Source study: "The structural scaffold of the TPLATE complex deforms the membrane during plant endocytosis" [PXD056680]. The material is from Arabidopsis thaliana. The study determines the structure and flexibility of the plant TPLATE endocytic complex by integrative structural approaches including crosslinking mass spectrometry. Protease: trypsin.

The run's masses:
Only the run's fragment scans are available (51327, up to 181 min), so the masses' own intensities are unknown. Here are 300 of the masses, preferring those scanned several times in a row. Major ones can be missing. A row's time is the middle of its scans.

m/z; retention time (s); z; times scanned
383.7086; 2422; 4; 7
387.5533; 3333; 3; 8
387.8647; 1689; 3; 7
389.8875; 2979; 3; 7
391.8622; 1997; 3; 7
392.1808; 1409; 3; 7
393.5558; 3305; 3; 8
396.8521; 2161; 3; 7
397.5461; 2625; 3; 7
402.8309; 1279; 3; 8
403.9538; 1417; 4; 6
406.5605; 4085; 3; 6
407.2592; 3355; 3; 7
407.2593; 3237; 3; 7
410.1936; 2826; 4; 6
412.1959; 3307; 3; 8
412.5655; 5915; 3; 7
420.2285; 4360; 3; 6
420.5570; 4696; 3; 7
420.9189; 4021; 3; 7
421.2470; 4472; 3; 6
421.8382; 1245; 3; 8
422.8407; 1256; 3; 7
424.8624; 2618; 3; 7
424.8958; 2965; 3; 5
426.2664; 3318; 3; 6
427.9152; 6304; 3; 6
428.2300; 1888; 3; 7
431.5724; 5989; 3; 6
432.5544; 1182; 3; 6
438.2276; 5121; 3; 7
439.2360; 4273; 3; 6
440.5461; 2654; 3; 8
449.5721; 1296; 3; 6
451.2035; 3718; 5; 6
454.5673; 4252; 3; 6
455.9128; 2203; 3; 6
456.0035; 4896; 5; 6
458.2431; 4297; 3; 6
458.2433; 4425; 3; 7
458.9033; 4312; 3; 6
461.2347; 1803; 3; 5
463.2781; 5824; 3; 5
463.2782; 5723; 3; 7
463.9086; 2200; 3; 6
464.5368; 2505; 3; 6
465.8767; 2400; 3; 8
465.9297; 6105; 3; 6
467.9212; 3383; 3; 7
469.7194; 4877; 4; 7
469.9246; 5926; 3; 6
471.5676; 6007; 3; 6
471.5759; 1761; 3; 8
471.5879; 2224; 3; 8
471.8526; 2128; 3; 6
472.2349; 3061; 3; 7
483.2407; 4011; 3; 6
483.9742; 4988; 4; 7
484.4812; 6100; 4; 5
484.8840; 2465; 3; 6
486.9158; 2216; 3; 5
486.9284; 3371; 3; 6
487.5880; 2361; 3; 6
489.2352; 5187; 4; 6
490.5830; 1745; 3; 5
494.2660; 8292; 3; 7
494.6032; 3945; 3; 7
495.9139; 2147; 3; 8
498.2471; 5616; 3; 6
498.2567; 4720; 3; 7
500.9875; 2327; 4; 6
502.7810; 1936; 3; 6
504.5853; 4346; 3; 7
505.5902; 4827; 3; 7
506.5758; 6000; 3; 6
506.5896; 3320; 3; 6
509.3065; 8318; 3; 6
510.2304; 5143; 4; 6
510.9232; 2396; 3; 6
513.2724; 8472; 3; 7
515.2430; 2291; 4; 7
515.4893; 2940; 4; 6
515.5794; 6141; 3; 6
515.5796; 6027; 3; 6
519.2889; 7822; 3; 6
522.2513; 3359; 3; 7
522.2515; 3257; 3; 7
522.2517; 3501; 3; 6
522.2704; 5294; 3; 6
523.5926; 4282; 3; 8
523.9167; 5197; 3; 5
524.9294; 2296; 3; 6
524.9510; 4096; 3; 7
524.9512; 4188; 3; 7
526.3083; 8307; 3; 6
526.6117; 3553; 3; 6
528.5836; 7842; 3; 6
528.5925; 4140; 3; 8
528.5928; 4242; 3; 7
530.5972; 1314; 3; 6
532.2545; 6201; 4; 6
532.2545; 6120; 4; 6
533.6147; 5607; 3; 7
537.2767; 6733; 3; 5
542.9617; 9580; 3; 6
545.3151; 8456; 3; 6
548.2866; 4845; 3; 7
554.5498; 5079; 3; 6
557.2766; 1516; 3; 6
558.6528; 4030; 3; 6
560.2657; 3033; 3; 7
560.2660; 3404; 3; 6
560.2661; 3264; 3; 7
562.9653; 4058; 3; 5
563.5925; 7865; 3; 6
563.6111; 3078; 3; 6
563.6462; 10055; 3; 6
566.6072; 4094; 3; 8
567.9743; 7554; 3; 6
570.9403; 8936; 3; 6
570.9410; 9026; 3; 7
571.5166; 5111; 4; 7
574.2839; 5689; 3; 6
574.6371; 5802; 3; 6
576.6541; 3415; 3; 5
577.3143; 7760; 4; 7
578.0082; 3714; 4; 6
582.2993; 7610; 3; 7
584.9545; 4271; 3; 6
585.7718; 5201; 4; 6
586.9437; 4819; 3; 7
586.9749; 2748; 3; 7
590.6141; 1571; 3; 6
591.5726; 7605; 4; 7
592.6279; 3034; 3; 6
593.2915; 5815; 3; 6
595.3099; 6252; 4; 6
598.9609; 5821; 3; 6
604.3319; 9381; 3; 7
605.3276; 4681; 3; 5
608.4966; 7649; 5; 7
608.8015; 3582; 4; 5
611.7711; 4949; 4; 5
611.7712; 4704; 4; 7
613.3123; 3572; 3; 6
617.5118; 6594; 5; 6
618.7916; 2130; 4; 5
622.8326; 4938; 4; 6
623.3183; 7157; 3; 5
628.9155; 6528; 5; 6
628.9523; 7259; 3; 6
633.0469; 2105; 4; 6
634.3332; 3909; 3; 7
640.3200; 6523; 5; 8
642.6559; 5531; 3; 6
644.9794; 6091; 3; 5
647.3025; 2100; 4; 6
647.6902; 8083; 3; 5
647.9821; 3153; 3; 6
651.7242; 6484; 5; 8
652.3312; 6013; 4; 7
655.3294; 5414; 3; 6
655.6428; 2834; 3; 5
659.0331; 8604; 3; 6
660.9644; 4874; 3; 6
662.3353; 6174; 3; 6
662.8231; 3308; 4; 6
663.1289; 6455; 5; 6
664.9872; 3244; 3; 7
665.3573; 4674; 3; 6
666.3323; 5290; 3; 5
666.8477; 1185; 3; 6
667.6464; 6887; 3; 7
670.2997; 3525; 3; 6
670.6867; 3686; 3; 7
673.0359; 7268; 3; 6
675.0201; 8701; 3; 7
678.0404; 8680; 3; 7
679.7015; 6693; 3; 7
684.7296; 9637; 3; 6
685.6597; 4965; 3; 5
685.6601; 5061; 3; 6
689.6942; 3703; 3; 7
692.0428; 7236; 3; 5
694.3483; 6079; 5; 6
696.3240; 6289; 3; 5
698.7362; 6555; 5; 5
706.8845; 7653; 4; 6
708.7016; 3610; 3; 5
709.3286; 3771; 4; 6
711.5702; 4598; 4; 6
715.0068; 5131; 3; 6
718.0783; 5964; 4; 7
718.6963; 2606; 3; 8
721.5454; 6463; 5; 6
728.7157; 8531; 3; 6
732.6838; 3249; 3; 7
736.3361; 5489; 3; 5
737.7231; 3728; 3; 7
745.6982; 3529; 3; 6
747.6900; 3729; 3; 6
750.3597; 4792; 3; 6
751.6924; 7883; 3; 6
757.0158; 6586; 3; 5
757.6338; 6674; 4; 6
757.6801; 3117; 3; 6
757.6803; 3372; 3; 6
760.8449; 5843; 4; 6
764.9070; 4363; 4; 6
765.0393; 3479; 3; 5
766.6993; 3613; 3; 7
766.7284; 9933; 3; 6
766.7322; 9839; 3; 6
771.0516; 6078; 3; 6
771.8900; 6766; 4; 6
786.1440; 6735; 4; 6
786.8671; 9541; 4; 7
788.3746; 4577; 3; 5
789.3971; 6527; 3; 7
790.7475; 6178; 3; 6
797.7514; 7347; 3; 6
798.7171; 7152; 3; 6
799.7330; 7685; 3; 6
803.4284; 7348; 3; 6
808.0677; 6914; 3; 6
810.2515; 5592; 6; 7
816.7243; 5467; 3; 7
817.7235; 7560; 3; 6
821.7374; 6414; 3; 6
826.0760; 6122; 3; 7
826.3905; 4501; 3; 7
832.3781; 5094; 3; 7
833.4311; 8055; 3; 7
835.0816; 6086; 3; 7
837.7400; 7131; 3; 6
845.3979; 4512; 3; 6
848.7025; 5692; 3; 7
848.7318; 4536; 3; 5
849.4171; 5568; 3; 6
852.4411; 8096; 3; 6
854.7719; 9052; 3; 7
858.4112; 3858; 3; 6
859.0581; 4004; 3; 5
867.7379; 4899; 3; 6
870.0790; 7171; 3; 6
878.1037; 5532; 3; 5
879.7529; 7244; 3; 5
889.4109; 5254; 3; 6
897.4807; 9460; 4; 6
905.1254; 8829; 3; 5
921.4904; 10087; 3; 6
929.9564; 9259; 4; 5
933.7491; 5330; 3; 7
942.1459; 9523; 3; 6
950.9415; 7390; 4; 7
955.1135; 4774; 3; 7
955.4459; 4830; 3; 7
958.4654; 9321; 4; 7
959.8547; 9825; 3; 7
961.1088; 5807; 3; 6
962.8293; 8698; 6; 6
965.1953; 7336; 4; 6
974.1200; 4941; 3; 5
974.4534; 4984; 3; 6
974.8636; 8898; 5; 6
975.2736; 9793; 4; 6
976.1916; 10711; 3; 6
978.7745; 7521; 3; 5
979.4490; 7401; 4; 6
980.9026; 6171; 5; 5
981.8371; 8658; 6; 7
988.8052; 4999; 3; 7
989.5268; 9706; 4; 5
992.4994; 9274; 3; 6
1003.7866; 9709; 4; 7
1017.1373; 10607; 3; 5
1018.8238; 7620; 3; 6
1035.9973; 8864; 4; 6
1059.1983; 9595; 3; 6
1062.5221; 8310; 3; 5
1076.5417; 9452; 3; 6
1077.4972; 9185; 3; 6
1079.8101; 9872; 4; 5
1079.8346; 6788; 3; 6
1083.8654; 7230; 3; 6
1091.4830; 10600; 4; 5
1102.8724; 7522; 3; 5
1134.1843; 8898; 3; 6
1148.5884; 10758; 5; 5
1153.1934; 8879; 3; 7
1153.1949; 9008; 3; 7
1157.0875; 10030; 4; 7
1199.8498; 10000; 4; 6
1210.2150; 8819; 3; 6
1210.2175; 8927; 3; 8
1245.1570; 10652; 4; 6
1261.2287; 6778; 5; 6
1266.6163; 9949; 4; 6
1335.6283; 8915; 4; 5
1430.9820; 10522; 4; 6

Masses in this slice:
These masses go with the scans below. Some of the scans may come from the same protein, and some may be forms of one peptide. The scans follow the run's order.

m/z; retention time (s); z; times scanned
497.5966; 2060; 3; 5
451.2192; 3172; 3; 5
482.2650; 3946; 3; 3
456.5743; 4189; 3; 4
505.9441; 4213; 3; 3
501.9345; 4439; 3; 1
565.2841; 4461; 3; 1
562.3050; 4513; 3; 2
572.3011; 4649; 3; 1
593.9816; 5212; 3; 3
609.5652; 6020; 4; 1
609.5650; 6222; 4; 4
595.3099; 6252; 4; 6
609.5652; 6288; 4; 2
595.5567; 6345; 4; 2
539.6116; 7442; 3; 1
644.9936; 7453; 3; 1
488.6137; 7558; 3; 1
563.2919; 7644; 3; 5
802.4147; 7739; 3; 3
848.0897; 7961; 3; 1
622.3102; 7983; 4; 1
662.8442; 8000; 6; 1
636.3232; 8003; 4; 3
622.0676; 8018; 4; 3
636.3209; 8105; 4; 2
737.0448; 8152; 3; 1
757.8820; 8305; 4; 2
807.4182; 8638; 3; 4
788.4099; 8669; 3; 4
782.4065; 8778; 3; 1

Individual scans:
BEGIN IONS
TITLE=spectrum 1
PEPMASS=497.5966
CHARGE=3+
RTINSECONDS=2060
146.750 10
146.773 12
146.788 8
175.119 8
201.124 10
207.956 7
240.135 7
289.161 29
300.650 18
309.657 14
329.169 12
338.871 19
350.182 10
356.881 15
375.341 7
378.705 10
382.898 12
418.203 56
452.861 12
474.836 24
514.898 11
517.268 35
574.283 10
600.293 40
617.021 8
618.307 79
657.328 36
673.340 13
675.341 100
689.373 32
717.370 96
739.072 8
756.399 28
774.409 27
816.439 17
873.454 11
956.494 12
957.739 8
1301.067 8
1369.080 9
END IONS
Explained peaks: 175.119 is y(1); 289.161 is y(3); 418.203 is y(4); 517.268 is y(5); 675.341 is y(7); 774.409 is y(8); 618.307 is b(5); 309.657 is b(5)++; 717.370 is b(6); 816.439 is b(7); 873.454 is b(8); 657.328 is y(7)-H2O; 329.169 is y(7)-H2O++; 756.399 is y(8)-H2O; 378.705 is y(8)-H2O++; 600.293 is b(5)-H2O; 300.650 is b(5)-H2O++; 350.182 is b(6)-H2O++; 956.494 is b(9)-H2O; 689.373 is a(6); 201.124 is VT internal
Peptide candidates:
  [Carbamyl]-RMSVTVVGTVEGGR | 0.70
  other | 0.30

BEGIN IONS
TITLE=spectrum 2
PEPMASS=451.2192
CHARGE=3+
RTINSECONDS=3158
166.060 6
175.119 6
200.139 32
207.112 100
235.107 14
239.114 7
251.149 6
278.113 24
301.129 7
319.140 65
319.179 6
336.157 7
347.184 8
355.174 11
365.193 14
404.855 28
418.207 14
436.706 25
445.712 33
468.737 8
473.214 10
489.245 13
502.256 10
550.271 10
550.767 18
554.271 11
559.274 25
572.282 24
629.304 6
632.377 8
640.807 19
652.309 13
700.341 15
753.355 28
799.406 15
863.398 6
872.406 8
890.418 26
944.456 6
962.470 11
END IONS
Explained peaks: 319.140 is y(2); 418.207 is y(3); 489.245 is y(4); 652.309 is y(5); 753.355 is y(6); 890.418 is y(7); 445.712 is y(7)++; 502.256 is y(8)++; 559.274 is y(9)++; 640.807 is y(10)++; 235.107 is b(2); 700.341 is b(6); 863.398 is b(7); 301.129 is y(2)-H2O; 872.406 is y(7)-H2O; 436.706 is y(7)-H2O++; 550.271 is y(9)-H2O++; 207.112 is a(2); 239.114 is HT internal; 251.149 is IH internal; 278.113 is YN internal; 336.157 is TYA internal; 365.193 is NIH internal; 473.214 is HTYA internal
Peptide candidates:
  AYNIHTYAVHY | 0.99

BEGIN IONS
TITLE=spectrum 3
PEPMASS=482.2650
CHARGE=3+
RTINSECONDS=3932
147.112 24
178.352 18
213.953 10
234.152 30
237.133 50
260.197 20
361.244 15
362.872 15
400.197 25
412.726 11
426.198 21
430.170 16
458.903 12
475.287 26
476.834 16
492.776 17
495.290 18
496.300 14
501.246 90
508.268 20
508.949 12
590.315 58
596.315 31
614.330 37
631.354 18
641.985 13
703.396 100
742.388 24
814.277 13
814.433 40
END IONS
Explained peaks: 147.112 is y(1); 260.197 is y(2); 361.244 is y(3); 475.287 is y(4); 590.315 is y(5); 703.396 is y(6); 237.133 is b(2); 400.197 is b(3); 501.246 is b(4); 614.330 is b(5); 742.388 is b(6); 814.433 is y(7)-NH3; 596.315 is b(5)-H2O
Peptide candidates:
  VHYTLQLDNTIK | 0.99

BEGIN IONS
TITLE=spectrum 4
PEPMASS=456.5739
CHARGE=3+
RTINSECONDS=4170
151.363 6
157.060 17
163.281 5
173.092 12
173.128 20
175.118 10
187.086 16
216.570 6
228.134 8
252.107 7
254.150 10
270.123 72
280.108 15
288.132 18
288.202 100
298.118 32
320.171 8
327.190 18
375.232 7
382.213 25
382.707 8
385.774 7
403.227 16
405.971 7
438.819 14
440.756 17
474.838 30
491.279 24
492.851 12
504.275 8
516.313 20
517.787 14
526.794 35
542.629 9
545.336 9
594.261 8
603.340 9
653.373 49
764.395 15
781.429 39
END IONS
Explained peaks: 175.118 is y(1); 288.202 is y(2); 403.227 is y(3); 516.313 is y(4); 653.373 is y(5); 327.190 is y(5)++; 781.429 is y(6); 440.756 is y(7)++; 491.279 is y(8)++; 526.794 is y(9)++; 764.395 is y(6)-NH3; 382.213 is y(6)-H2O++; 382.707 is y(6)-NH3++; 517.787 is y(9)-H2O++; 298.118 is b(2)-H2O; 288.132 is a(2); 173.092 is AT internal; 228.134 is VQ internal
Peptide candidates:
  EWATVQHLDLR | 0.99

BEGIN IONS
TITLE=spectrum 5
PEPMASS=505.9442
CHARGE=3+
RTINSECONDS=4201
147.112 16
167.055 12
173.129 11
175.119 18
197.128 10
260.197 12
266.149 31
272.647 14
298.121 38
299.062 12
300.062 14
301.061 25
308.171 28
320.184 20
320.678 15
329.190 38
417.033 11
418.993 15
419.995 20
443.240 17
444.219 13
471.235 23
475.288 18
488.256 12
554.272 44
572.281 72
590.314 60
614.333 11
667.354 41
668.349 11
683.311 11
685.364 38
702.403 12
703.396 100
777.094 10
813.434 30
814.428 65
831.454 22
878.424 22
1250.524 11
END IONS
Compared with scan 3, this peptide measures about 71.04 Da heavier. Shared peaks include that scan's y(1), y(2), y(4), y(5) and y(6). Moved by the same mass: that scan's b(2) to 308.171 (b(3) here), b(3) to 471.235 (b(4) here), b(4) to 572.281 (b(5) here), b(5) to 685.364 (b(6) here), b(6) to 813.434 (b(7) here).
Explained peaks: 147.112 is y(1); 260.197 is y(2); 475.288 is y(4); 590.314 is y(5); 703.396 is y(6); 831.454 is y(7); 308.171 is b(3); 471.235 is b(4); 572.281 is b(5); 685.364 is b(6); 813.434 is b(7); 814.428 is y(7)-NH3; 554.272 is b(5)-H2O; 667.354 is b(6)-H2O; 443.240 is a(4)
Peptide candidates:
  AVHYTLQLDNTIK | 0.99

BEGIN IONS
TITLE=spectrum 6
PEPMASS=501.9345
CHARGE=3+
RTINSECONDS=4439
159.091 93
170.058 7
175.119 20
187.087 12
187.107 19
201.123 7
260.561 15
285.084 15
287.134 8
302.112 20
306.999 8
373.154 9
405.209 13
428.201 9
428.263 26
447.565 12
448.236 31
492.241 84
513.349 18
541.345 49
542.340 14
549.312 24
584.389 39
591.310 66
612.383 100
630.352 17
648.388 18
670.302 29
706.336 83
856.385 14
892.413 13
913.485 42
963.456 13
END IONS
Explained peaks: 175.119 is y(1); 405.209 is y(3); 492.241 is y(4); 591.310 is y(5); 706.336 is y(6); 892.413 is y(7); 963.456 is y(8); 428.263 is b(4); 541.345 is b(5); 612.383 is b(6); 913.485 is b(8); 287.134 is y(2)-NH3; 513.349 is a(5); 584.389 is a(6); 187.107 is VS internal; 302.112 is WD internal; 373.154 is AWD internal; 159.091 is imm. W
Peptide candidates:
  RGTLLAWDVSTER | 0.99

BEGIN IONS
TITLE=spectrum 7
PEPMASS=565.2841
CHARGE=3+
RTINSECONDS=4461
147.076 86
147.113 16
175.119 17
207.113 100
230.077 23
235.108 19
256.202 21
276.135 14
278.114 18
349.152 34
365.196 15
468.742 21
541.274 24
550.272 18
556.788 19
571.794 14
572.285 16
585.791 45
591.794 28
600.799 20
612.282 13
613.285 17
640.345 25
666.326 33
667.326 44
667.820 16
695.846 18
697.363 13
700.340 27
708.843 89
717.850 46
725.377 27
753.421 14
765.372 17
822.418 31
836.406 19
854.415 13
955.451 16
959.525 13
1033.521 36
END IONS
Explained peaks: 147.076 is y(1); 235.108 is b(2); 349.152 is b(3); 700.340 is b(6); 1033.521 is b(9); 585.791 is b(10)++; 667.326 is b(11)++; 717.850 is b(12)++; 708.843 is b(12)-H2O++; 765.372 is b(13)-H2O++; 207.113 is a(2); 278.114 is YN internal; 365.196 is NIH internal
Peptide candidates:
  AYNIHTYAVHYTLQ | 0.99

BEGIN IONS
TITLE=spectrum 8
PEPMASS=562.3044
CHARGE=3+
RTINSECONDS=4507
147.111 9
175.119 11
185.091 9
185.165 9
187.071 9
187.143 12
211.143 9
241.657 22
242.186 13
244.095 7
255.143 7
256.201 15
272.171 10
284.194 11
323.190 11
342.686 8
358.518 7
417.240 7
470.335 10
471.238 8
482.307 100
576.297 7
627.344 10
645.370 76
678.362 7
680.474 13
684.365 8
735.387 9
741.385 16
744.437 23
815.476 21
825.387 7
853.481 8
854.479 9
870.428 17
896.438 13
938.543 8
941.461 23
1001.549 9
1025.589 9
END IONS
Explained peaks: 175.119 is y(1); 272.171 is y(2); 482.307 is y(4); 241.657 is y(4)++; 645.370 is y(5); 323.190 is y(5)++; 744.437 is y(6); 815.476 is y(7); 284.194 is b(2); 627.344 is b(5); 684.365 is b(6); 741.385 is b(7); 870.428 is b(8); 941.461 is b(9); 255.143 is y(2)-NH3; 256.201 is a(2); 187.071 is GE internal; 211.143 is PL internal
Peptide candidates:
  [Carbamidomethyl]-ILSQQGGEAVYPLPR | 0.70
  other | 0.30

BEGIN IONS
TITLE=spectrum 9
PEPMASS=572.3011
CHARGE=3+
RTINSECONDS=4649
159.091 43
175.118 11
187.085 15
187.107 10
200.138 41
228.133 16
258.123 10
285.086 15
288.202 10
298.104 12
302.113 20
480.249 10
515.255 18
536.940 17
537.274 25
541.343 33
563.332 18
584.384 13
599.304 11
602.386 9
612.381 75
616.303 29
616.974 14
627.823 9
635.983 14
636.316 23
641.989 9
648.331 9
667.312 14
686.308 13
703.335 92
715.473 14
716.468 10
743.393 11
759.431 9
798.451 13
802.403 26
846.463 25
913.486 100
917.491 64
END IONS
Relative to scan 6, the neutral mass is about 211.10 Da heavier. The peaks in common include scan 6's b(5), b(6) and b(8). Shifted by that mass: that scan's y(3) to 616.303 (y(5) here), y(4) to 703.335 (y(6) here), y(5) to 802.403 (y(7) here).
Explained peaks: 515.255 is y(4); 616.303 is y(5); 703.335 is y(6); 802.403 is y(7); 541.343 is b(5); 612.381 is b(6); 913.486 is b(8); 743.393 is b(13)++; 686.308 is y(6)-NH3; 584.384 is a(6); 187.107 is VS internal; 258.123 is AW internal; 302.113 is WD internal; 159.091 is imm. W
Peptide candidates:
  RGTLLAWDVSTERPN | 0.99

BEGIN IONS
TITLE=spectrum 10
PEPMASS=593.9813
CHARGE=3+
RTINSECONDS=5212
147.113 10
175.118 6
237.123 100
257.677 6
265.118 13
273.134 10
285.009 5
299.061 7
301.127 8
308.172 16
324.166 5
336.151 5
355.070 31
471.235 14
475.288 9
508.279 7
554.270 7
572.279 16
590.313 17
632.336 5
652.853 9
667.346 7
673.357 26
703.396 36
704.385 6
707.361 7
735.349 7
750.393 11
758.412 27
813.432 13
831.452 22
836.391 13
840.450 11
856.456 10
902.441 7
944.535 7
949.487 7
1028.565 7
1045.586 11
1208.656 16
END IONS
Compared with scan 5, the neutral mass is about 264.11 Da heavier. Recurring here: scan 5's y(1), y(4), y(5), y(6) and y(7). Moved by the same mass: that scan's b(3) to 572.279 (b(5) here), b(4) to 735.349 (b(6) here), b(5) to 836.391 (b(7) here), b(6) to 949.487 (b(8) here).
Explained peaks: 147.113 is y(1); 475.288 is y(4); 590.313 is y(5); 703.396 is y(6); 831.452 is y(7); 944.535 is y(8); 1045.586 is y(9); 1208.656 is y(10); 673.357 is y(11)++; 758.412 is y(13)++; 265.118 is b(2); 336.151 is b(3); 572.279 is b(5); 735.349 is b(6); 836.391 is b(7); 949.487 is b(8); 813.432 is y(7)-H2O; 1028.565 is y(9)-NH3; 554.270 is b(5)-H2O; 237.123 is a(2); 273.134 is HY-CO internal; 301.127 is HY internal; 308.172 is AVH internal; 471.235 is YAVH internal
Peptide candidates:
  TYAVHYTLQLDNTIK | 0.99

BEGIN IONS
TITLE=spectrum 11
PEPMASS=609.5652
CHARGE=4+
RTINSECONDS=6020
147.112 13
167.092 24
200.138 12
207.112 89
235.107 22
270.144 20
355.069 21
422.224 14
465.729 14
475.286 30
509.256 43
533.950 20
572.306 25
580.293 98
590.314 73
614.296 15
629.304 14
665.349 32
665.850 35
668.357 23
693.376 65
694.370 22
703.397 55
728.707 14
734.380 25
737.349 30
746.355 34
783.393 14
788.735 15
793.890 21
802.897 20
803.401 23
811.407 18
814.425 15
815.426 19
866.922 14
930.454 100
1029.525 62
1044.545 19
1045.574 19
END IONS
Explained peaks: 147.112 is y(1); 475.286 is y(4); 590.314 is y(5); 703.397 is y(6); 734.380 is y(18)+++; 788.735 is y(19)+++; 235.107 is b(2); 614.296 is b(10)++; 746.355 is b(12)++; 802.897 is b(13)++; 866.922 is b(14)++; 572.306 is y(5)-H2O; 814.425 is y(7)-NH3; 737.349 is b(12)-H2O++; 793.890 is b(13)-H2O++; 207.112 is a(2); 803.401 is b(13)++ iso1
Peptide candidates:
  AYNIH[Carbamidomethyl]TYAVHYTLQLDNTIK | 0.35
  AYNIHTYAVH[Carbamidomethyl]YTLQLDNTIK | 0.30
  other | 0.35
Positional isomers that this scan does not fully resolve.

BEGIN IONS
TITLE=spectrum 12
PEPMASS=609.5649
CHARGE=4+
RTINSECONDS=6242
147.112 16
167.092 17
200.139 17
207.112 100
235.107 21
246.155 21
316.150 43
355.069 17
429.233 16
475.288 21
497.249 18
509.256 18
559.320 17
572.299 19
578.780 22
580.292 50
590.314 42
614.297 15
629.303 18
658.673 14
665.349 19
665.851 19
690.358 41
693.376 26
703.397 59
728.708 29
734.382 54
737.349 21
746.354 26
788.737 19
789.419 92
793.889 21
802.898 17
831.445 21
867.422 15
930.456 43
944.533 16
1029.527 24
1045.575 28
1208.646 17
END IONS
Explained peaks: 147.112 is y(1); 475.288 is y(4); 590.314 is y(5); 703.397 is y(6); 944.533 is y(8); 1208.646 is y(10); 658.673 is y(16)+++; 734.382 is y(18)+++; 788.737 is y(19)+++; 235.107 is b(2); 614.297 is b(10)++; 746.354 is b(12)++; 802.898 is b(13)++; 572.299 is y(5)-H2O; 737.349 is b(12)-H2O++; 793.889 is b(13)-H2O++; 207.112 is a(2)
Peptide candidates:
  AYNIH[Carbamidomethyl]TYAVHYTLQLDNTIK | 0.35
  AYNIHTYAVH[Carbamidomethyl]YTLQLDNTIK | 0.30
  other | 0.35
Positional isomers that this scan does not fully resolve.

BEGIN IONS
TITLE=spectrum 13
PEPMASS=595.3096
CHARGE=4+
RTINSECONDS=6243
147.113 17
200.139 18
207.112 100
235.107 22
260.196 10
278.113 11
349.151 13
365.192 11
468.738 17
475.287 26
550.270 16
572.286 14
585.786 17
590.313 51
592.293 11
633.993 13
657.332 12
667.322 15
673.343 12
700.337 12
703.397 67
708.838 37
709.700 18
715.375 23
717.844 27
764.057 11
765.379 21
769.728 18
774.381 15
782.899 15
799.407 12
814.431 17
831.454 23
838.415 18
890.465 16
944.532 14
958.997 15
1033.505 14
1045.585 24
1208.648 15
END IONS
Against scan 10, the neutral mass is about 598.29 Da heavier. The peaks in common include scan 10's y(1), y(4), y(5), y(6), y(7), y(8), y(9) and y(10).
Explained peaks: 147.113 is y(1); 260.196 is y(2); 475.287 is y(4); 590.313 is y(5); 703.397 is y(6); 831.454 is y(7); 944.532 is y(8); 1045.585 is y(9); 1208.648 is y(10); 890.465 is y(15)++; 958.997 is y(16)++; 715.375 is y(18)+++; 769.728 is y(19)+++; 235.107 is b(2); 349.151 is b(3); 700.337 is b(6); 1033.505 is b(9); 585.786 is b(10)++; 667.322 is b(11)++; 717.844 is b(12)++; 774.381 is b(13)++; 838.415 is b(14)++; 814.431 is y(7)-NH3; 708.838 is b(12)-H2O++; 765.379 is b(13)-H2O++; 207.112 is a(2); 278.113 is YN internal; 365.192 is NIH internal
Peptide candidates:
  AYNIHTYAVHYTLQLDNTIK | 0.99

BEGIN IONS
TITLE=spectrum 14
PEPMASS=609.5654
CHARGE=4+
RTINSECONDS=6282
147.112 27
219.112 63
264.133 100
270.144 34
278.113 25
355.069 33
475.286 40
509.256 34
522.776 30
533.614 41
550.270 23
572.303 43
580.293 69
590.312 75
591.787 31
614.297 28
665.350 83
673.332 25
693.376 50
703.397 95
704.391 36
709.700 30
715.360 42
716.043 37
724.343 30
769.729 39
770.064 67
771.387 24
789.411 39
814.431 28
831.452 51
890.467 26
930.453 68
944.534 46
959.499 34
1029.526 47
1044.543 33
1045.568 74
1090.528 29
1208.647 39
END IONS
Against scan 13, the neutral mass is about 57.02 Da heavier. Recurring here: scan 13's y(1), y(4), y(5), y(6), y(7), y(8), y(10) and y(15)++. Shifted by that mass, divided by the ion's charge: that scan's b(9) to 1090.528, b(10)++ to 614.297.
Explained peaks: 147.112 is y(1); 475.286 is y(4); 590.312 is y(5); 703.397 is y(6); 831.452 is y(7); 944.534 is y(8); 1208.647 is y(10); 890.467 is y(15)++; 1090.528 is b(9); 614.297 is b(10)++; 572.303 is y(5)-H2O; 814.431 is y(7)-NH3
Peptide candidates:
  AYNIH[Carbamidomethyl]TYAVHYTLQLDNTIK | 0.55
  [Carbamidomethyl]-AYNIHTYAVHYTLQLDNTIK | 0.30
  other | 0.15
Positional isomers that this scan does not fully resolve.

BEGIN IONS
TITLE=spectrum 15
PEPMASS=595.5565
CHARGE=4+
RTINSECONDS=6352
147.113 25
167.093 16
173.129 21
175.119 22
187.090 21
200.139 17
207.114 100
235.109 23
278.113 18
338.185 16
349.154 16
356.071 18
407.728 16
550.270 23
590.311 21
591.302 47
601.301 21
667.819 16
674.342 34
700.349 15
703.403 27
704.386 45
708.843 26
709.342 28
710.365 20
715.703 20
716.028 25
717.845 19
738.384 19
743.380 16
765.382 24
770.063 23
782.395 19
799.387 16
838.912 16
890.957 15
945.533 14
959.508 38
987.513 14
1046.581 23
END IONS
Compared with scan 13, this peptide measures about 0.99 Da heavier. Shared peaks include scan 13's b(2), b(3), b(6), b(12)++ and y(1). Moved by the same mass, divided by the ion's charge: that scan's y(5) to 591.302, y(6) to 704.386, y(8) to 945.533, y(9) to 1046.581, y(15)++ to 890.957.
Explained peaks: 147.113 is y(1); 591.302 is y(5); 704.386 is y(6); 945.533 is y(8); 1046.581 is y(9); 890.957 is y(15)++; 959.508 is y(16)++; 715.703 is y(18)+++; 770.063 is y(19)+++; 235.109 is b(2); 349.154 is b(3); 700.349 is b(6); 717.845 is b(12)++; 407.728 is y(7)-H2O++; 708.843 is b(12)-H2O++; 709.342 is b(12)-NH3++; 765.382 is b(13)-H2O++; 207.114 is a(2); 278.113 is YN internal
Peptide candidates:
  AYNIHTYAVHYTLQLDN[Deamidated]TIK | 0.85
  AYNIHTYAVHYTLQ[Deamidated]LDNTIK | 0.10
Positional isomers that this scan does not fully resolve.

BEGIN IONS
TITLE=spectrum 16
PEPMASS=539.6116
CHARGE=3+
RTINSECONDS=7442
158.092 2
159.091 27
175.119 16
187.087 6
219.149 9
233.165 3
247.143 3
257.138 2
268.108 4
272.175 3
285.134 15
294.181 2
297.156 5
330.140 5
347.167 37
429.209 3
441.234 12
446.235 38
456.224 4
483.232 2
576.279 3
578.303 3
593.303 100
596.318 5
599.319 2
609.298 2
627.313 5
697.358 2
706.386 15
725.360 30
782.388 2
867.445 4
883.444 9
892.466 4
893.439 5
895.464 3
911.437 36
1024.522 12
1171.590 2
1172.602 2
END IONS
Explained peaks: 175.119 is y(1); 347.167 is y(3); 446.235 is y(4); 593.303 is y(5); 297.156 is y(5)++; 706.386 is y(6); 892.466 is y(7); 285.134 is b(2); 483.232 is b(4); 596.318 is b(5); 725.360 is b(6); 911.437 is b(7); 456.224 is b(7)++; 1024.522 is b(8); 1171.590 is b(9); 158.092 is y(1)-NH3; 330.140 is y(3)-NH3; 429.209 is y(4)-NH3; 576.279 is y(5)-NH3; 578.303 is b(5)-H2O; 257.138 is a(2); 883.444 is a(7); 219.149 is FV-CO internal; 247.143 is FV internal; 441.234 is PTLE internal; 627.313 is PTLEW internal; 159.091 is imm. W; 1172.602 is b(9) iso1
Peptide candidates:
  FHPTLEWIFVGDR | 0.99

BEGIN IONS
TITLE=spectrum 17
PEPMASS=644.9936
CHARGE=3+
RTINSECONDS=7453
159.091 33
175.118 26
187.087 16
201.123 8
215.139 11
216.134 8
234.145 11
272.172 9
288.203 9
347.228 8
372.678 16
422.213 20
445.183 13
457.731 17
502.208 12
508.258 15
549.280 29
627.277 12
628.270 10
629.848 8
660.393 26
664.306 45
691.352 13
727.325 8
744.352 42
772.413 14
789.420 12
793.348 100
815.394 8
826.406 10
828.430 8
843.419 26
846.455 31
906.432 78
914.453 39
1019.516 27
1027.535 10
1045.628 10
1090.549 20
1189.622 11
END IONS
Explained peaks: 175.118 is y(1); 288.203 is y(2); 549.280 is y(4); 664.306 is y(5); 793.348 is y(6); 906.432 is y(7); 1019.516 is y(8); 1090.549 is y(9); 1189.622 is y(10); 744.352 is b(8); 843.419 is b(9); 914.453 is b(10); 1027.535 is b(11); 627.277 is b(7)-H2O; 727.325 is b(8)-NH3; 215.139 is TI internal
Peptide candidates:
  SPTSSNAVVAILEDC[Carbamidomethyl]TIR | 0.98

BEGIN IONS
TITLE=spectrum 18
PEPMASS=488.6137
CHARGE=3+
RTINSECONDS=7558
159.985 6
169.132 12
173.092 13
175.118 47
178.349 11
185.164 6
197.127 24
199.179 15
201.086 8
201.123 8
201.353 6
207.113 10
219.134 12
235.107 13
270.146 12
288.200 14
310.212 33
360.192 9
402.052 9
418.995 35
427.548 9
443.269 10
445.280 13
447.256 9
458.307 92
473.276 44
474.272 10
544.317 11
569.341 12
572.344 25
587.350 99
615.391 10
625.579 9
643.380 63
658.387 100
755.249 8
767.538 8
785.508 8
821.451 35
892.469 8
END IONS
Explained peaks: 175.118 is y(1); 288.200 is y(2); 458.307 is y(4); 587.350 is y(5); 658.387 is y(6); 821.451 is y(7); 197.127 is b(2); 310.212 is b(3); 473.276 is b(4); 572.344 is b(5); 643.380 is b(6); 569.341 is y(5)-H2O; 169.132 is a(2); 445.280 is a(4); 173.092 is AE-CO internal; 201.086 is AE internal; 207.113 is AY-CO internal; 235.107 is AY internal; 447.256 is LYVA internal
Peptide candidates:
  PVLYVAYAEGLIR | 0.99

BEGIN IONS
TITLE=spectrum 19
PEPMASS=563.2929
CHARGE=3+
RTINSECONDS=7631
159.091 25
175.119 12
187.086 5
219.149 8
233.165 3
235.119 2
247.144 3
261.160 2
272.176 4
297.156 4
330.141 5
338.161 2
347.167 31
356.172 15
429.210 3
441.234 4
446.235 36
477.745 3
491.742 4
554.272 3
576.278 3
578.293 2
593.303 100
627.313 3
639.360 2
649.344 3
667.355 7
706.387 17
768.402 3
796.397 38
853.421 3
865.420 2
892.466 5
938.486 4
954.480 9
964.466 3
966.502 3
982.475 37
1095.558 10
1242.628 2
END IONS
Relative to scan 16, the neutral mass is about 71.04 Da heavier. Recurring here: that scan's y(1), y(3), y(4), y(5), y(5)++, y(6) and y(7). Moved by the same mass: that scan's b(2) to 356.172 (b(3) here), b(4) to 554.272 (b(5) here), b(5) to 667.355 (b(6) here), b(6) to 796.397 (b(7) here), b(7) to 982.475 (b(8) here).
Explained peaks: 175.119 is y(1); 347.167 is y(3); 446.235 is y(4); 593.303 is y(5); 297.156 is y(5)++; 706.387 is y(6); 892.466 is y(7); 356.172 is b(3); 554.272 is b(5); 667.355 is b(6); 796.397 is b(7); 982.475 is b(8); 491.742 is b(8)++; 1095.558 is b(9); 1242.628 is b(10); 330.141 is y(3)-NH3; 429.210 is y(4)-NH3; 576.278 is y(5)-NH3; 338.161 is b(3)-H2O; 649.344 is b(6)-H2O; 964.466 is b(8)-H2O; 639.360 is a(6); 768.402 is a(7); 954.480 is a(8); 219.149 is FV-CO internal; 233.165 is IF-CO internal; 235.119 is HP internal; 247.144 is FV internal; 261.160 is IF internal; 441.234 is PTLE internal; 627.313 is PTLEW internal; 159.091 is imm. W
Peptide candidates:
  AFHPTLEWIFVGDR | 0.99

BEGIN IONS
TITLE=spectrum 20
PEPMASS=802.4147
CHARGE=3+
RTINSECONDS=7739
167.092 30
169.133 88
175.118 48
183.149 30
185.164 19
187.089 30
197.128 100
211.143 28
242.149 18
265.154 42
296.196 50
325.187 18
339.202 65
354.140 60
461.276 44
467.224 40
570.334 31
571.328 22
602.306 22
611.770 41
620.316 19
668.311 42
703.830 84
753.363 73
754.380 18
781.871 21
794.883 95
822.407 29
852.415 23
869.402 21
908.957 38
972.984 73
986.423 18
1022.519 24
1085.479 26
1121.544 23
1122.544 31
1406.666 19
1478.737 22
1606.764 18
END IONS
Explained peaks: 265.154 is y(2); 461.276 is y(4); 354.140 is b(3); 467.224 is b(4); 1085.479 is b(10); 611.770 is b(11)++; 668.311 is b(12)++; 703.830 is b(13)++; 753.363 is b(14)++; 1606.764 is b(15); 852.415 is b(16)++; 908.957 is b(17)++; 972.984 is b(18)++; 794.883 is b(15)-H2O++; 169.133 is PV-CO internal; 183.149 is PL-CO internal; 197.128 is PV internal; 211.143 is PL internal; 242.149 is LQ internal; 296.196 is PVV internal; 325.187 is QPV internal; 339.202 is PLQ internal
Peptide candidates:
  SEHISSDTEVHLAVTPLQPVVF | 0.99

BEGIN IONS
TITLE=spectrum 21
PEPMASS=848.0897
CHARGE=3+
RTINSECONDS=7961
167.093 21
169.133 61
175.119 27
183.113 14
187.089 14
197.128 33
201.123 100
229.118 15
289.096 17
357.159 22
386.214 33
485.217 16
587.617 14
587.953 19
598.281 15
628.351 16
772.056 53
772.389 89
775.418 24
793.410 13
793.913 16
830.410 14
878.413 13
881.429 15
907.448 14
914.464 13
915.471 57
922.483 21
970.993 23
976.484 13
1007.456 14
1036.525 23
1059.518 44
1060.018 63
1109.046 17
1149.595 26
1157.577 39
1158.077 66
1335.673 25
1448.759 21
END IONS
Explained peaks: 175.119 is y(1); 386.214 is y(3); 628.351 is y(5); 775.418 is y(6); 922.483 is y(7); 1036.525 is y(8); 1149.595 is y(9); 1335.673 is y(10); 1448.759 is y(11); 793.410 is y(12)++; 915.471 is y(14)++; 1059.518 is y(16)++; 1109.046 is y(17)++; 1157.577 is y(18)++; 772.056 is y(18)+++; 229.118 is b(2); 970.993 is y(15)-NH3++; 201.123 is a(2); 169.133 is PV-CO internal; 197.128 is PV internal; 289.096 is C[Carbamidomethyl]Q internal; 357.159 is PVC[Carbamidomethyl] internal; 485.217 is PVC[Carbamidomethyl]Q internal; 772.389 is y(18)+++ iso1; 793.913 is y(12)++ iso1; 1060.018 is y(16)++ iso1; 1158.077 is y(18)++ iso1
Peptide candidates:
  DIPVC[Carbamidomethyl]QPFHLE[Carbamidomethyl]LNFFNKPNR | 0.90

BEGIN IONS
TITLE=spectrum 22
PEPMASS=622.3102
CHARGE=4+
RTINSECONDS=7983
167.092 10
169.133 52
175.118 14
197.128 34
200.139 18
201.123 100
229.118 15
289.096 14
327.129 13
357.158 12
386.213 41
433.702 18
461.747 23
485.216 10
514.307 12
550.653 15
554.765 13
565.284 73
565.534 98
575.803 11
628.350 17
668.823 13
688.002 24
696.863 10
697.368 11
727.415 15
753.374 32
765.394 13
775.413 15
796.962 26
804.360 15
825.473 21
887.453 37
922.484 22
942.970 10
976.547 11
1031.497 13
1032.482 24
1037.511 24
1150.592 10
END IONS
Relative to scan 21, the neutral mass is about 56.04 Da lighter. Recurring here: scan 21's b(2), y(1), y(3), y(5), y(6) and y(7). Moved by the same mass, divided by the ion's charge: that scan's y(12)++ to 765.394, y(14)++ to 887.453, y(16)++ to 1031.497, y(18)+++ to 753.374.
Explained peaks: 175.118 is y(1); 386.213 is y(3); 514.307 is y(4); 628.350 is y(5); 775.413 is y(6); 922.484 is y(7); 461.747 is y(7)++; 1037.511 is y(8); 1150.592 is y(9); 575.803 is y(9)++; 696.863 is y(11)++; 765.394 is y(12)++; 887.453 is y(14)++; 1031.497 is y(16)++; 688.002 is y(16)+++; 753.374 is y(18)+++; 565.284 is y(18)++++; 229.118 is b(2); 668.823 is b(11)++; 942.970 is y(15)-NH3++; 201.123 is a(2); 169.133 is PV-CO internal; 197.128 is PV internal; 289.096 is C[Carbamidomethyl]Q internal; 357.158 is PVC[Carbamidomethyl] internal; 485.216 is PVC[Carbamidomethyl]Q internal; 565.534 is y(18)++++ iso1; 697.368 is y(11)++ iso1
Peptide candidates:
  DIPVC[Carbamidomethyl]QPFHLELN[Deamidated]FFNKPNR | 0.99

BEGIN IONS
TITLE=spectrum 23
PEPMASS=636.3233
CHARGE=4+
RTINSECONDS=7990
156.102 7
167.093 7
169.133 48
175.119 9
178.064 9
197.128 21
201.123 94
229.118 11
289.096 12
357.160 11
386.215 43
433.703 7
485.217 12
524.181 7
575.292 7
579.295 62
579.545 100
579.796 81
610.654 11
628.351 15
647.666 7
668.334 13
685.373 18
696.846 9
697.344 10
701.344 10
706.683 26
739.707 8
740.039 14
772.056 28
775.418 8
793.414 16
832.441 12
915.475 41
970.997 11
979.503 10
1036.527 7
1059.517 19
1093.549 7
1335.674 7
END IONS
Explained peaks: 175.119 is y(1); 386.215 is y(3); 628.351 is y(5); 775.418 is y(6); 1036.527 is y(8); 1335.674 is y(10); 793.414 is y(12)++; 915.475 is y(14)++; 610.654 is y(14)+++; 979.503 is y(15)++; 1059.517 is y(16)++; 706.683 is y(16)+++; 739.707 is y(17)+++; 772.056 is y(18)+++; 579.295 is y(18)++++; 229.118 is b(2); 970.997 is y(15)-NH3++; 201.123 is a(2); 169.133 is PV-CO internal; 197.128 is PV internal; 289.096 is C[Carbamidomethyl]Q internal; 357.160 is PVC[Carbamidomethyl] internal; 485.217 is PVC[Carbamidomethyl]Q internal; 579.545 is y(18)++++ iso1; 579.796 is y(18)++++ iso2; 740.039 is y(17)+++ iso1
Peptide candidates:
  DIPVC[Carbamidomethyl]QPFHLE[Carbamidomethyl]LNFFNKPNR | 0.40
  DIPVC[Carbamidomethyl]QPFHLELNFFNK[Carbamidomethyl]PNR | 0.15
  DIPVC[Carbamidomethyl]QPFH[Carbamidomethyl]LELNFFNKPNR | 0.15
  other | 0.30
Positional isomers that this scan does not fully resolve.

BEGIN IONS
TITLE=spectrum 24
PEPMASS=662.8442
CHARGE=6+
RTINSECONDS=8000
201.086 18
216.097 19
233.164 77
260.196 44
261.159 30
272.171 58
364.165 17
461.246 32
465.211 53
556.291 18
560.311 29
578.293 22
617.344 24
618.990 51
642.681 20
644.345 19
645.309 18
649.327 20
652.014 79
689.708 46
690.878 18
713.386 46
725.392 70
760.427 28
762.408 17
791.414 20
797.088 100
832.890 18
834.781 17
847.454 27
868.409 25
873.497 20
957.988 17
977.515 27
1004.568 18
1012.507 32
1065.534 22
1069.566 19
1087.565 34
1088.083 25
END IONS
Explained peaks: 364.165 is y(3); 465.211 is y(4); 578.293 is y(5); 649.327 is y(6); 832.890 is y(15)++; 868.409 is y(16)++; 618.990 is b(18)+++; 977.515 is b(19)++; 652.014 is b(19)+++; 689.708 is b(20)+++; 713.386 is b(21)+++
Peptide candidates:
  GVSKPLQPHTAAFHPSQAVIAVAVGSHIMEFDALTGC[Carbamidomethyl]K | 0.90

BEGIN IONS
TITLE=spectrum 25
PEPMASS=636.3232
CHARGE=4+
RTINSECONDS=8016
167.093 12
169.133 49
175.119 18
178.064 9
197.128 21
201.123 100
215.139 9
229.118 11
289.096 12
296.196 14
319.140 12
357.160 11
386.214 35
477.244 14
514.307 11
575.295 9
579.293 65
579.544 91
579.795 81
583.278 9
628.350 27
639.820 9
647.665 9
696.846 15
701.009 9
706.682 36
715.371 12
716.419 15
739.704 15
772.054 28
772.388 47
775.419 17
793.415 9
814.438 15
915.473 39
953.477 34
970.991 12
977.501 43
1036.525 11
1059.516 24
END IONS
Same neutral mass as scan 21, at another charge. A modification may sit on another residue here, which would move the fragments between the two sites. Shared peaks include that scan's y(3), y(5), y(6), y(8), y(12)++, y(14)++, y(16)++ and y(18)+++.
Explained peaks: 175.119 is y(1); 386.214 is y(3); 514.307 is y(4); 628.350 is y(5); 775.419 is y(6); 1036.525 is y(8); 793.415 is y(12)++; 915.473 is y(14)++; 1059.516 is y(16)++; 706.682 is y(16)+++; 739.704 is y(17)+++; 772.054 is y(18)+++; 579.293 is y(18)++++; 229.118 is b(2); 970.991 is y(15)-NH3++; 201.123 is a(2); 357.160 is PVC[Carbamidomethyl] internal; 579.544 is y(18)++++ iso1; 579.795 is y(18)++++ iso2; 772.388 is y(18)+++ iso1
Peptide candidates:
  DIPVC[Carbamidomethyl]QPFH[Carbamidomethyl]LELNFFNKPNR | 0.60
  DIPVC[Carbamidomethyl]QPFHLE[Carbamidomethyl]LNFFNKPNR | 0.10
  other | 0.30
Positional isomers that this scan does not fully resolve.

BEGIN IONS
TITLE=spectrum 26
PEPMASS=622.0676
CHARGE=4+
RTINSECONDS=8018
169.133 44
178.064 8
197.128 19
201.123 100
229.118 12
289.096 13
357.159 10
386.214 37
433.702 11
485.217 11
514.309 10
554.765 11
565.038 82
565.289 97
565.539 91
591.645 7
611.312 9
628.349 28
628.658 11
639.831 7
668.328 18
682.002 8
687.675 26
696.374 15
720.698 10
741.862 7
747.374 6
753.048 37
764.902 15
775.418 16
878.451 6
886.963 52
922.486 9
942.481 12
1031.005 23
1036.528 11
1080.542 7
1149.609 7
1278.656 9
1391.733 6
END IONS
Relative to scan 21, this peptide measures about 57.01 Da lighter. The peaks in common include scan 21's b(2), y(3), y(5), y(6), y(7), y(8) and y(9). Shifted by that mass, divided by the ion's charge: scan 21's y(10) to 1278.656, y(11) to 1391.733, y(12)++ to 764.902, y(14)++ to 886.963, y(16)++ to 1031.005.
Explained peaks: 386.214 is y(3); 514.309 is y(4); 628.349 is y(5); 775.418 is y(6); 922.486 is y(7); 1036.528 is y(8); 1149.609 is y(9); 1278.656 is y(10); 639.831 is y(10)++; 1391.733 is y(11); 696.374 is y(11)++; 764.902 is y(12)++; 886.963 is y(14)++; 591.645 is y(14)+++; 1031.005 is y(16)++; 687.675 is y(16)+++; 1080.542 is y(17)++; 720.698 is y(17)+++; 753.048 is y(18)+++; 565.038 is y(18)++++; 229.118 is b(2); 878.451 is y(14)-NH3++; 942.481 is y(15)-NH3++; 201.123 is a(2); 169.133 is PV-CO internal; 197.128 is PV internal; 289.096 is C[Carbamidomethyl]Q internal; 357.159 is PVC[Carbamidomethyl] internal; 485.217 is PVC[Carbamidomethyl]Q internal; 565.289 is y(18)++++ iso1; 565.539 is y(18)++++ iso2
Peptide candidates:
  DIPVC[Carbamidomethyl]QPFHLELNFFNKPNR | 0.99

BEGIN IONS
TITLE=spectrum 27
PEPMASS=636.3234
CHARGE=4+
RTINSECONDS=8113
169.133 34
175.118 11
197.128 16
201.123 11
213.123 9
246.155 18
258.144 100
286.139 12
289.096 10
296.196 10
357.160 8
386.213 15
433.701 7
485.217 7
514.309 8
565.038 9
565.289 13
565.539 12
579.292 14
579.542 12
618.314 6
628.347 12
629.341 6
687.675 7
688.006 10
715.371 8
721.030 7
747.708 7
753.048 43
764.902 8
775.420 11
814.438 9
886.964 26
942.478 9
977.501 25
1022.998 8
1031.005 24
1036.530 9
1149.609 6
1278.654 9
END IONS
Same neutral mass as scan 21, at another charge, but 3 min later. A modification may sit on another residue here, which would move the fragments between the two sites. Shared peaks include scan 21's y(1), y(3), y(5), y(6), y(8) and y(9).
Explained peaks: 175.118 is y(1); 386.213 is y(3); 514.309 is y(4); 628.347 is y(5); 775.420 is y(6); 1036.530 is y(8); 1149.609 is y(9); 1278.654 is y(10); 764.902 is y(12)++; 886.964 is y(14)++; 1031.005 is y(16)++; 687.675 is y(16)+++; 753.048 is y(18)+++; 565.038 is y(18)++++; 286.139 is b(2); 942.478 is y(15)-NH3++; 258.144 is a(2); 169.133 is PV-CO internal; 197.128 is PV internal; 289.096 is C[Carbamidomethyl]Q internal; 357.160 is PVC[Carbamidomethyl] internal; 485.217 is PVC[Carbamidomethyl]Q internal; 565.289 is y(18)++++ iso1; 565.539 is y(18)++++ iso2; 688.006 is y(16)+++ iso1
Peptide candidates:
  [Carbamidomethyl]-DIPVC[Carbamidomethyl]QPFHLELNFFNKPNR | 0.55
  D[Carbamidomethyl]IPVC[Carbamidomethyl]QPFHLELNFFNKPNR | 0.15
  other | 0.30
Positional isomers that this scan does not fully resolve.

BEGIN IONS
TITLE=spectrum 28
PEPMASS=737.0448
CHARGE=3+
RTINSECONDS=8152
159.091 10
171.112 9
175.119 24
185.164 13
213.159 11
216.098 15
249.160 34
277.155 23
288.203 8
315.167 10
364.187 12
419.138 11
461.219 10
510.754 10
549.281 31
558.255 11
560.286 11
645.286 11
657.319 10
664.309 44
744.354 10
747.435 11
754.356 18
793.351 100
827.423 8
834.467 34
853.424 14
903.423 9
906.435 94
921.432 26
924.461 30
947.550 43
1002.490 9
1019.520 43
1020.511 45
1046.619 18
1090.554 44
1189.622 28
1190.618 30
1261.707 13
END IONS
Against scan 17, this peptide measures about 276.15 Da heavier. Shared peaks include scan 17's y(2), y(4), y(5), y(6), y(7), y(8), y(9) and y(10).
Explained peaks: 175.119 is y(1); 288.203 is y(2); 549.281 is y(4); 664.309 is y(5); 793.351 is y(6); 906.435 is y(7); 1019.520 is y(8); 1090.554 is y(9); 1189.622 is y(10); 277.155 is b(2); 364.187 is b(3); 921.432 is b(9); 903.423 is b(9)-H2O; 1002.490 is b(10)-H2O; 249.160 is a(2); 171.112 is AV internal; 558.255 is PTSSNA internal; 1190.618 is y(10) iso1
Peptide candidates:
  LYSPTSSNAVVAILEDC[Carbamidomethyl]TIR | 0.99

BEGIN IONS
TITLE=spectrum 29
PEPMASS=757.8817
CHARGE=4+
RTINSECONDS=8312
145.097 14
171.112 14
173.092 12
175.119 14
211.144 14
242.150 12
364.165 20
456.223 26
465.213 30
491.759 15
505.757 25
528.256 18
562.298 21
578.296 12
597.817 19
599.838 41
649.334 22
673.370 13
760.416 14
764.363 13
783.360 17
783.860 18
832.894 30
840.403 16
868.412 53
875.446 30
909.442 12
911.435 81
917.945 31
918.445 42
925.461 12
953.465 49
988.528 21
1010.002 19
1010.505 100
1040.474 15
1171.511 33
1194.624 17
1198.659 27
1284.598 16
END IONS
Relative to scan 24, this peptide measures about 943.52 Da lighter. Shared peaks include that scan's y(3), y(4), y(5), y(6), y(15)++ and y(16)++. Shifted by that mass, divided by the ion's charge: scan 24's b(19)++ to 505.757 (b(10)++ here).
Explained peaks: 364.165 is y(3); 465.213 is y(4); 578.296 is y(5); 649.334 is y(6); 764.363 is y(7); 1040.474 is y(9); 1171.511 is y(10); 1284.598 is y(11); 783.360 is y(14)++; 832.894 is y(15)++; 868.412 is y(16)++; 917.945 is y(17)++; 953.465 is y(18)++; 1010.002 is y(19)++; 173.092 is b(2); 528.256 is b(5); 840.403 is b(8); 911.435 is b(9); 456.223 is b(9)++; 1010.505 is b(10); 505.757 is b(10)++; 562.298 is b(11)++; 1194.624 is b(12); 597.817 is b(12)++; 909.442 is y(17)-NH3++; 145.097 is a(2); 171.112 is AV internal; 242.150 is AVA internal; 783.860 is y(14)++ iso1; 918.445 is y(17)++ iso1
Peptide candidates:
  TAAFHPSQAVIAVAVGSHIMEFDALTGC[Carbamidomethyl]K | 0.99

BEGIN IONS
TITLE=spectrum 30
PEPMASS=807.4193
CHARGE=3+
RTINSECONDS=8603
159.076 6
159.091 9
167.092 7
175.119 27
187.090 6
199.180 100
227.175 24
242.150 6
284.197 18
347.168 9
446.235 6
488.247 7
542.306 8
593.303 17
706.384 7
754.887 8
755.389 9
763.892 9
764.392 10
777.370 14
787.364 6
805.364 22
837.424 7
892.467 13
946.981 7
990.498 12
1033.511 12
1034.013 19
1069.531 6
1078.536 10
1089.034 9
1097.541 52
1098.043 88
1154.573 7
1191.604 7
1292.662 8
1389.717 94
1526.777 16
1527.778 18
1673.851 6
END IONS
Compared with scan 19, the neutral mass is about 732.38 Da heavier. Recurring here: that scan's y(1), y(3), y(4), y(5), y(6) and y(7).
Explained peaks: 175.119 is y(1); 347.168 is y(3); 446.235 is y(4); 593.303 is y(5); 706.384 is y(6); 892.467 is y(7); 1078.536 is y(8); 1292.662 is y(10); 1389.717 is y(11); 1526.777 is y(12); 763.892 is y(12)++; 1673.851 is y(13); 837.424 is y(13)++; 1033.511 is y(17)++; 1097.541 is y(19)++; 227.175 is b(2); 284.197 is b(3); 754.887 is y(12)-H2O++; 1089.034 is y(19)-NH3++; 199.180 is a(2); 159.076 is AS internal; 242.150 is IGA internal; 159.091 is imm. W; 755.389 is y(12)-H2O++ iso1; 764.392 is y(12)++ iso1; 1034.013 is y(17)++ iso1; 1098.043 is y(19)++ iso1; 1527.778 is y(12) iso1
Peptide candidates:
  LIGASSFAFHPTLE[Carbamidomethyl]WIFVGDR | 0.90

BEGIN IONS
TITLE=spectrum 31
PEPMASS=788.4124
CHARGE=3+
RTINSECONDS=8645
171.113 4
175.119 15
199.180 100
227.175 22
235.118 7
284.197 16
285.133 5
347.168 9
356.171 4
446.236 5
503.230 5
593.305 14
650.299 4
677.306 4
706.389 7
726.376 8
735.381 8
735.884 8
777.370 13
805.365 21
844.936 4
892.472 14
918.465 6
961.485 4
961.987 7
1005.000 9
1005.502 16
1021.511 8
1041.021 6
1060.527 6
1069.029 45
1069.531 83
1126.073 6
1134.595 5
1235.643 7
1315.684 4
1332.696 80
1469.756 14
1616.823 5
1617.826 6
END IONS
Against scan 30, this peptide measures about 57.02 Da lighter. Shared peaks include scan 30's b(2), b(3), y(1), y(3), y(4), y(5), y(6) and y(7). Moved by the same mass, divided by the ion's charge: scan 30's y(8) to 1021.511, y(10) to 1235.643, y(11) to 1332.696, y(12) to 1469.756, y(12)++ to 735.381.
Explained peaks: 175.119 is y(1); 347.168 is y(3); 446.236 is y(4); 593.305 is y(5); 706.389 is y(6); 892.472 is y(7); 1021.511 is y(8); 1134.595 is y(9); 1235.643 is y(10); 1332.696 is y(11); 1469.756 is y(12); 735.381 is y(12)++; 1616.823 is y(13); 961.485 is y(16)++; 1005.000 is y(17)++; 1069.029 is y(19)++; 227.175 is b(2); 284.197 is b(3); 726.376 is y(12)-H2O++; 199.180 is a(2); 171.113 is IG internal; 235.118 is HP internal; 285.133 is FH internal; 356.171 is AFH internal; 735.884 is y(12)++ iso1; 961.987 is y(16)++ iso1; 1005.502 is y(17)++ iso1; 1069.531 is y(19)++ iso1; 1617.826 is y(13) iso1
Peptide candidates:
  LIGASSFAFHPTLEWIFVGDR | 0.99

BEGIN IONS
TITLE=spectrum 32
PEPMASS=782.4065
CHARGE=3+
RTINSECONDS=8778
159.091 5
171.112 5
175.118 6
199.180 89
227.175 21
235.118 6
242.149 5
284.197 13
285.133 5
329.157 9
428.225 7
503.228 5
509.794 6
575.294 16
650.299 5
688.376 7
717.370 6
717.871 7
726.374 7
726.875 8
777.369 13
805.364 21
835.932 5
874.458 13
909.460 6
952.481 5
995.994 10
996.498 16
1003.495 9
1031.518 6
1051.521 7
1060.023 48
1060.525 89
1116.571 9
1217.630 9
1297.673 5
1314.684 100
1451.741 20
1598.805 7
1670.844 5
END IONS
Relative to scan 31, this peptide measures about 18.02 Da lighter. The peaks in common include that scan's b(2), b(3) and y(1). Shifted by that mass: that scan's y(3) to 329.157, y(4) to 428.225, y(5) to 575.294, y(6) to 688.376, y(7) to 874.458.
Explained peaks: 175.118 is y(1); 329.157 is y(3); 428.225 is y(4); 575.294 is y(5); 688.376 is y(6); 874.458 is y(7); 1003.495 is y(8); 1217.630 is y(10); 1314.684 is y(11); 1451.741 is y(12); 726.374 is y(12)++; 1598.805 is y(13); 952.481 is y(16)++; 995.994 is y(17)++; 1060.023 is y(19)++; 227.175 is b(2); 284.197 is b(3); 717.370 is y(12)-H2O++; 199.180 is a(2); 171.112 is IG internal; 235.118 is HP internal; 242.149 is IGA internal; 285.133 is FH internal; 159.091 is imm. W; 717.871 is y(12)-H2O++ iso1; 726.875 is y(12)++ iso1; 996.498 is y(17)++ iso1; 1060.525 is y(19)++ iso1
Peptide candidates:
  LIGASSFAFHPTLEWIFVGD[Dehydrated]R | 0.85
  other | 0.15

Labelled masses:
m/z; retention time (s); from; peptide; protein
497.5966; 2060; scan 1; [Carbamyl]-RMSVTVVGTVEGGR (uncertain); Transducin/WD40 repeat-like superfamily protein (A0A654FHP1), if the peptide is right
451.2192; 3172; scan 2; AYNIHTYAVHY; Transducin/WD40 repeat-like superfamily protein (A0A654FHP1)
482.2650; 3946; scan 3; VHYTLQLDNTIK; Transducin/WD40 repeat-like superfamily protein (A0A654FHP1)
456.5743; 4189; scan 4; EWATVQHLDLR; Transducin/WD40 repeat-like superfamily protein (A0A654FHP1)
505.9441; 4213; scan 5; AVHYTLQLDNTIK; Transducin/WD40 repeat-like superfamily protein (A0A654FHP1)
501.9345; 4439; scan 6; RGTLLAWDVSTER; Transducin/WD40 repeat-like superfamily protein (A0A654FHP1)
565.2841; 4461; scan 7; AYNIHTYAVHYTLQ; Transducin/WD40 repeat-like superfamily protein (A0A654FHP1)
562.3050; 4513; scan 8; [Carbamidomethyl]-ILSQQGGEAVYPLPR (uncertain); Transducin/WD40 repeat-like superfamily protein (A0A654FHP1), if the peptide is right
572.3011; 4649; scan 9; RGTLLAWDVSTERPN; Transducin/WD40 repeat-like superfamily protein (A0A654FHP1)
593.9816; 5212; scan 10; TYAVHYTLQLDNTIK; Transducin/WD40 repeat-like superfamily protein (A0A654FHP1)
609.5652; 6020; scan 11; AYNIH[Carbamidomethyl]TYAVHYTLQLDNTIK (only a guess); Transducin/WD40 repeat-like superfamily protein (A0A654FHP1), if the peptide is right
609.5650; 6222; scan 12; AYNIH[Carbamidomethyl]TYAVHYTLQLDNTIK (only a guess); Transducin/WD40 repeat-like superfamily protein (A0A654FHP1), if the peptide is right
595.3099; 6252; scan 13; AYNIHTYAVHYTLQLDNTIK; Transducin/WD40 repeat-like superfamily protein (A0A654FHP1)
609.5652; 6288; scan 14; AYNIH[Carbamidomethyl]TYAVHYTLQLDNTIK (site uncertain); Transducin/WD40 repeat-like superfamily protein (A0A654FHP1)
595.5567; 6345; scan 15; AYNIHTYAVHYTLQLDN[Deamidated]TIK (site uncertain); Transducin/WD40 repeat-like superfamily protein (A0A654FHP1)
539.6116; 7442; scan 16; FHPTLEWIFVGDR; Transducin/WD40 repeat-like superfamily protein (A0A654FHP1)
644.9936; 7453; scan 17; SPTSSNAVVAILEDC[Carbamidomethyl]TIR; Transducin/WD40 repeat-like superfamily protein (A0A654FHP1)
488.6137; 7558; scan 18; PVLYVAYAEGLIR; Transducin/WD40 repeat-like superfamily protein (A0A654FHP1)
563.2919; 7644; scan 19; AFHPTLEWIFVGDR; Transducin/WD40 repeat-like superfamily protein (A0A654FHP1)
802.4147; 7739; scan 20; SEHISSDTEVHLAVTPLQPVVF; Transducin/WD40 repeat-like superfamily protein (A0A654FHP1)
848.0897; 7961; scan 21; DIPVC[Carbamidomethyl]QPFHLE[Carbamidomethyl]LNFFNKPNR; Transducin/WD40 repeat-like superfamily protein (A0A654FHP1)
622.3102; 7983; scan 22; DIPVC[Carbamidomethyl]QPFHLELN[Deamidated]FFNKPNR; Transducin/WD40 repeat-like superfamily protein (A0A654FHP1)
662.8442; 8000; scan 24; GVSKPLQPHTAAFHPSQAVIAVAVGSHIMEFDALTGC[Carbamidomethyl]K; Transducin/WD40 repeat-like superfamily protein (A0A654FHP1)
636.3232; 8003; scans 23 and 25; DIPVC[Carbamidomethyl]QPFH[Carbamidomethyl]LELNFFNKPNR (uncertain); Transducin/WD40 repeat-like superfamily protein (A0A654FHP1), if the peptide is right
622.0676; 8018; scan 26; DIPVC[Carbamidomethyl]QPFHLELNFFNKPNR; Transducin/WD40 repeat-like superfamily protein (A0A654FHP1)
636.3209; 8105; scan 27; [Carbamidomethyl]-DIPVC[Carbamidomethyl]QPFHLELNFFNKPNR (uncertain); Transducin/WD40 repeat-like superfamily protein (A0A654FHP1), if the peptide is right
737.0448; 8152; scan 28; LYSPTSSNAVVAILEDC[Carbamidomethyl]TIR; Transducin/WD40 repeat-like superfamily protein (A0A654FHP1)
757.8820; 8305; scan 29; TAAFHPSQAVIAVAVGSHIMEFDALTGC[Carbamidomethyl]K; Transducin/WD40 repeat-like superfamily protein (A0A654FHP1)
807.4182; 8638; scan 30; LIGASSFAFHPTLE[Carbamidomethyl]WIFVGDR; Transducin/WD40 repeat-like superfamily protein (A0A654FHP1)
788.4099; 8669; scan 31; LIGASSFAFHPTLEWIFVGDR; Transducin/WD40 repeat-like superfamily protein (A0A654FHP1)
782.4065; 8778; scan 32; LIGASSFAFHPTLEWIFVGD[Dehydrated]R; Transducin/WD40 repeat-like superfamily protein (A0A654FHP1)

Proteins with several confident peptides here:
- Scans 2, 3, 4, 5, 6, 7, 9, 10, 13, 14, 15, 16, 17, 18, 19, 20, 21, 22, 24, 26, 28, 29, 30, 31 and 32: 19 peptides of Transducin/WD40 repeat-like superfamily protein (AN1_LOCUS15418, A0A654FHP1). These scans cover residues 2-12, 17-54, 68-87, 106-127, 169-237 and 446-465 of its 1584 residues. Scans 1, 8, 11, 12, 23, 25 and 27 may belong here too.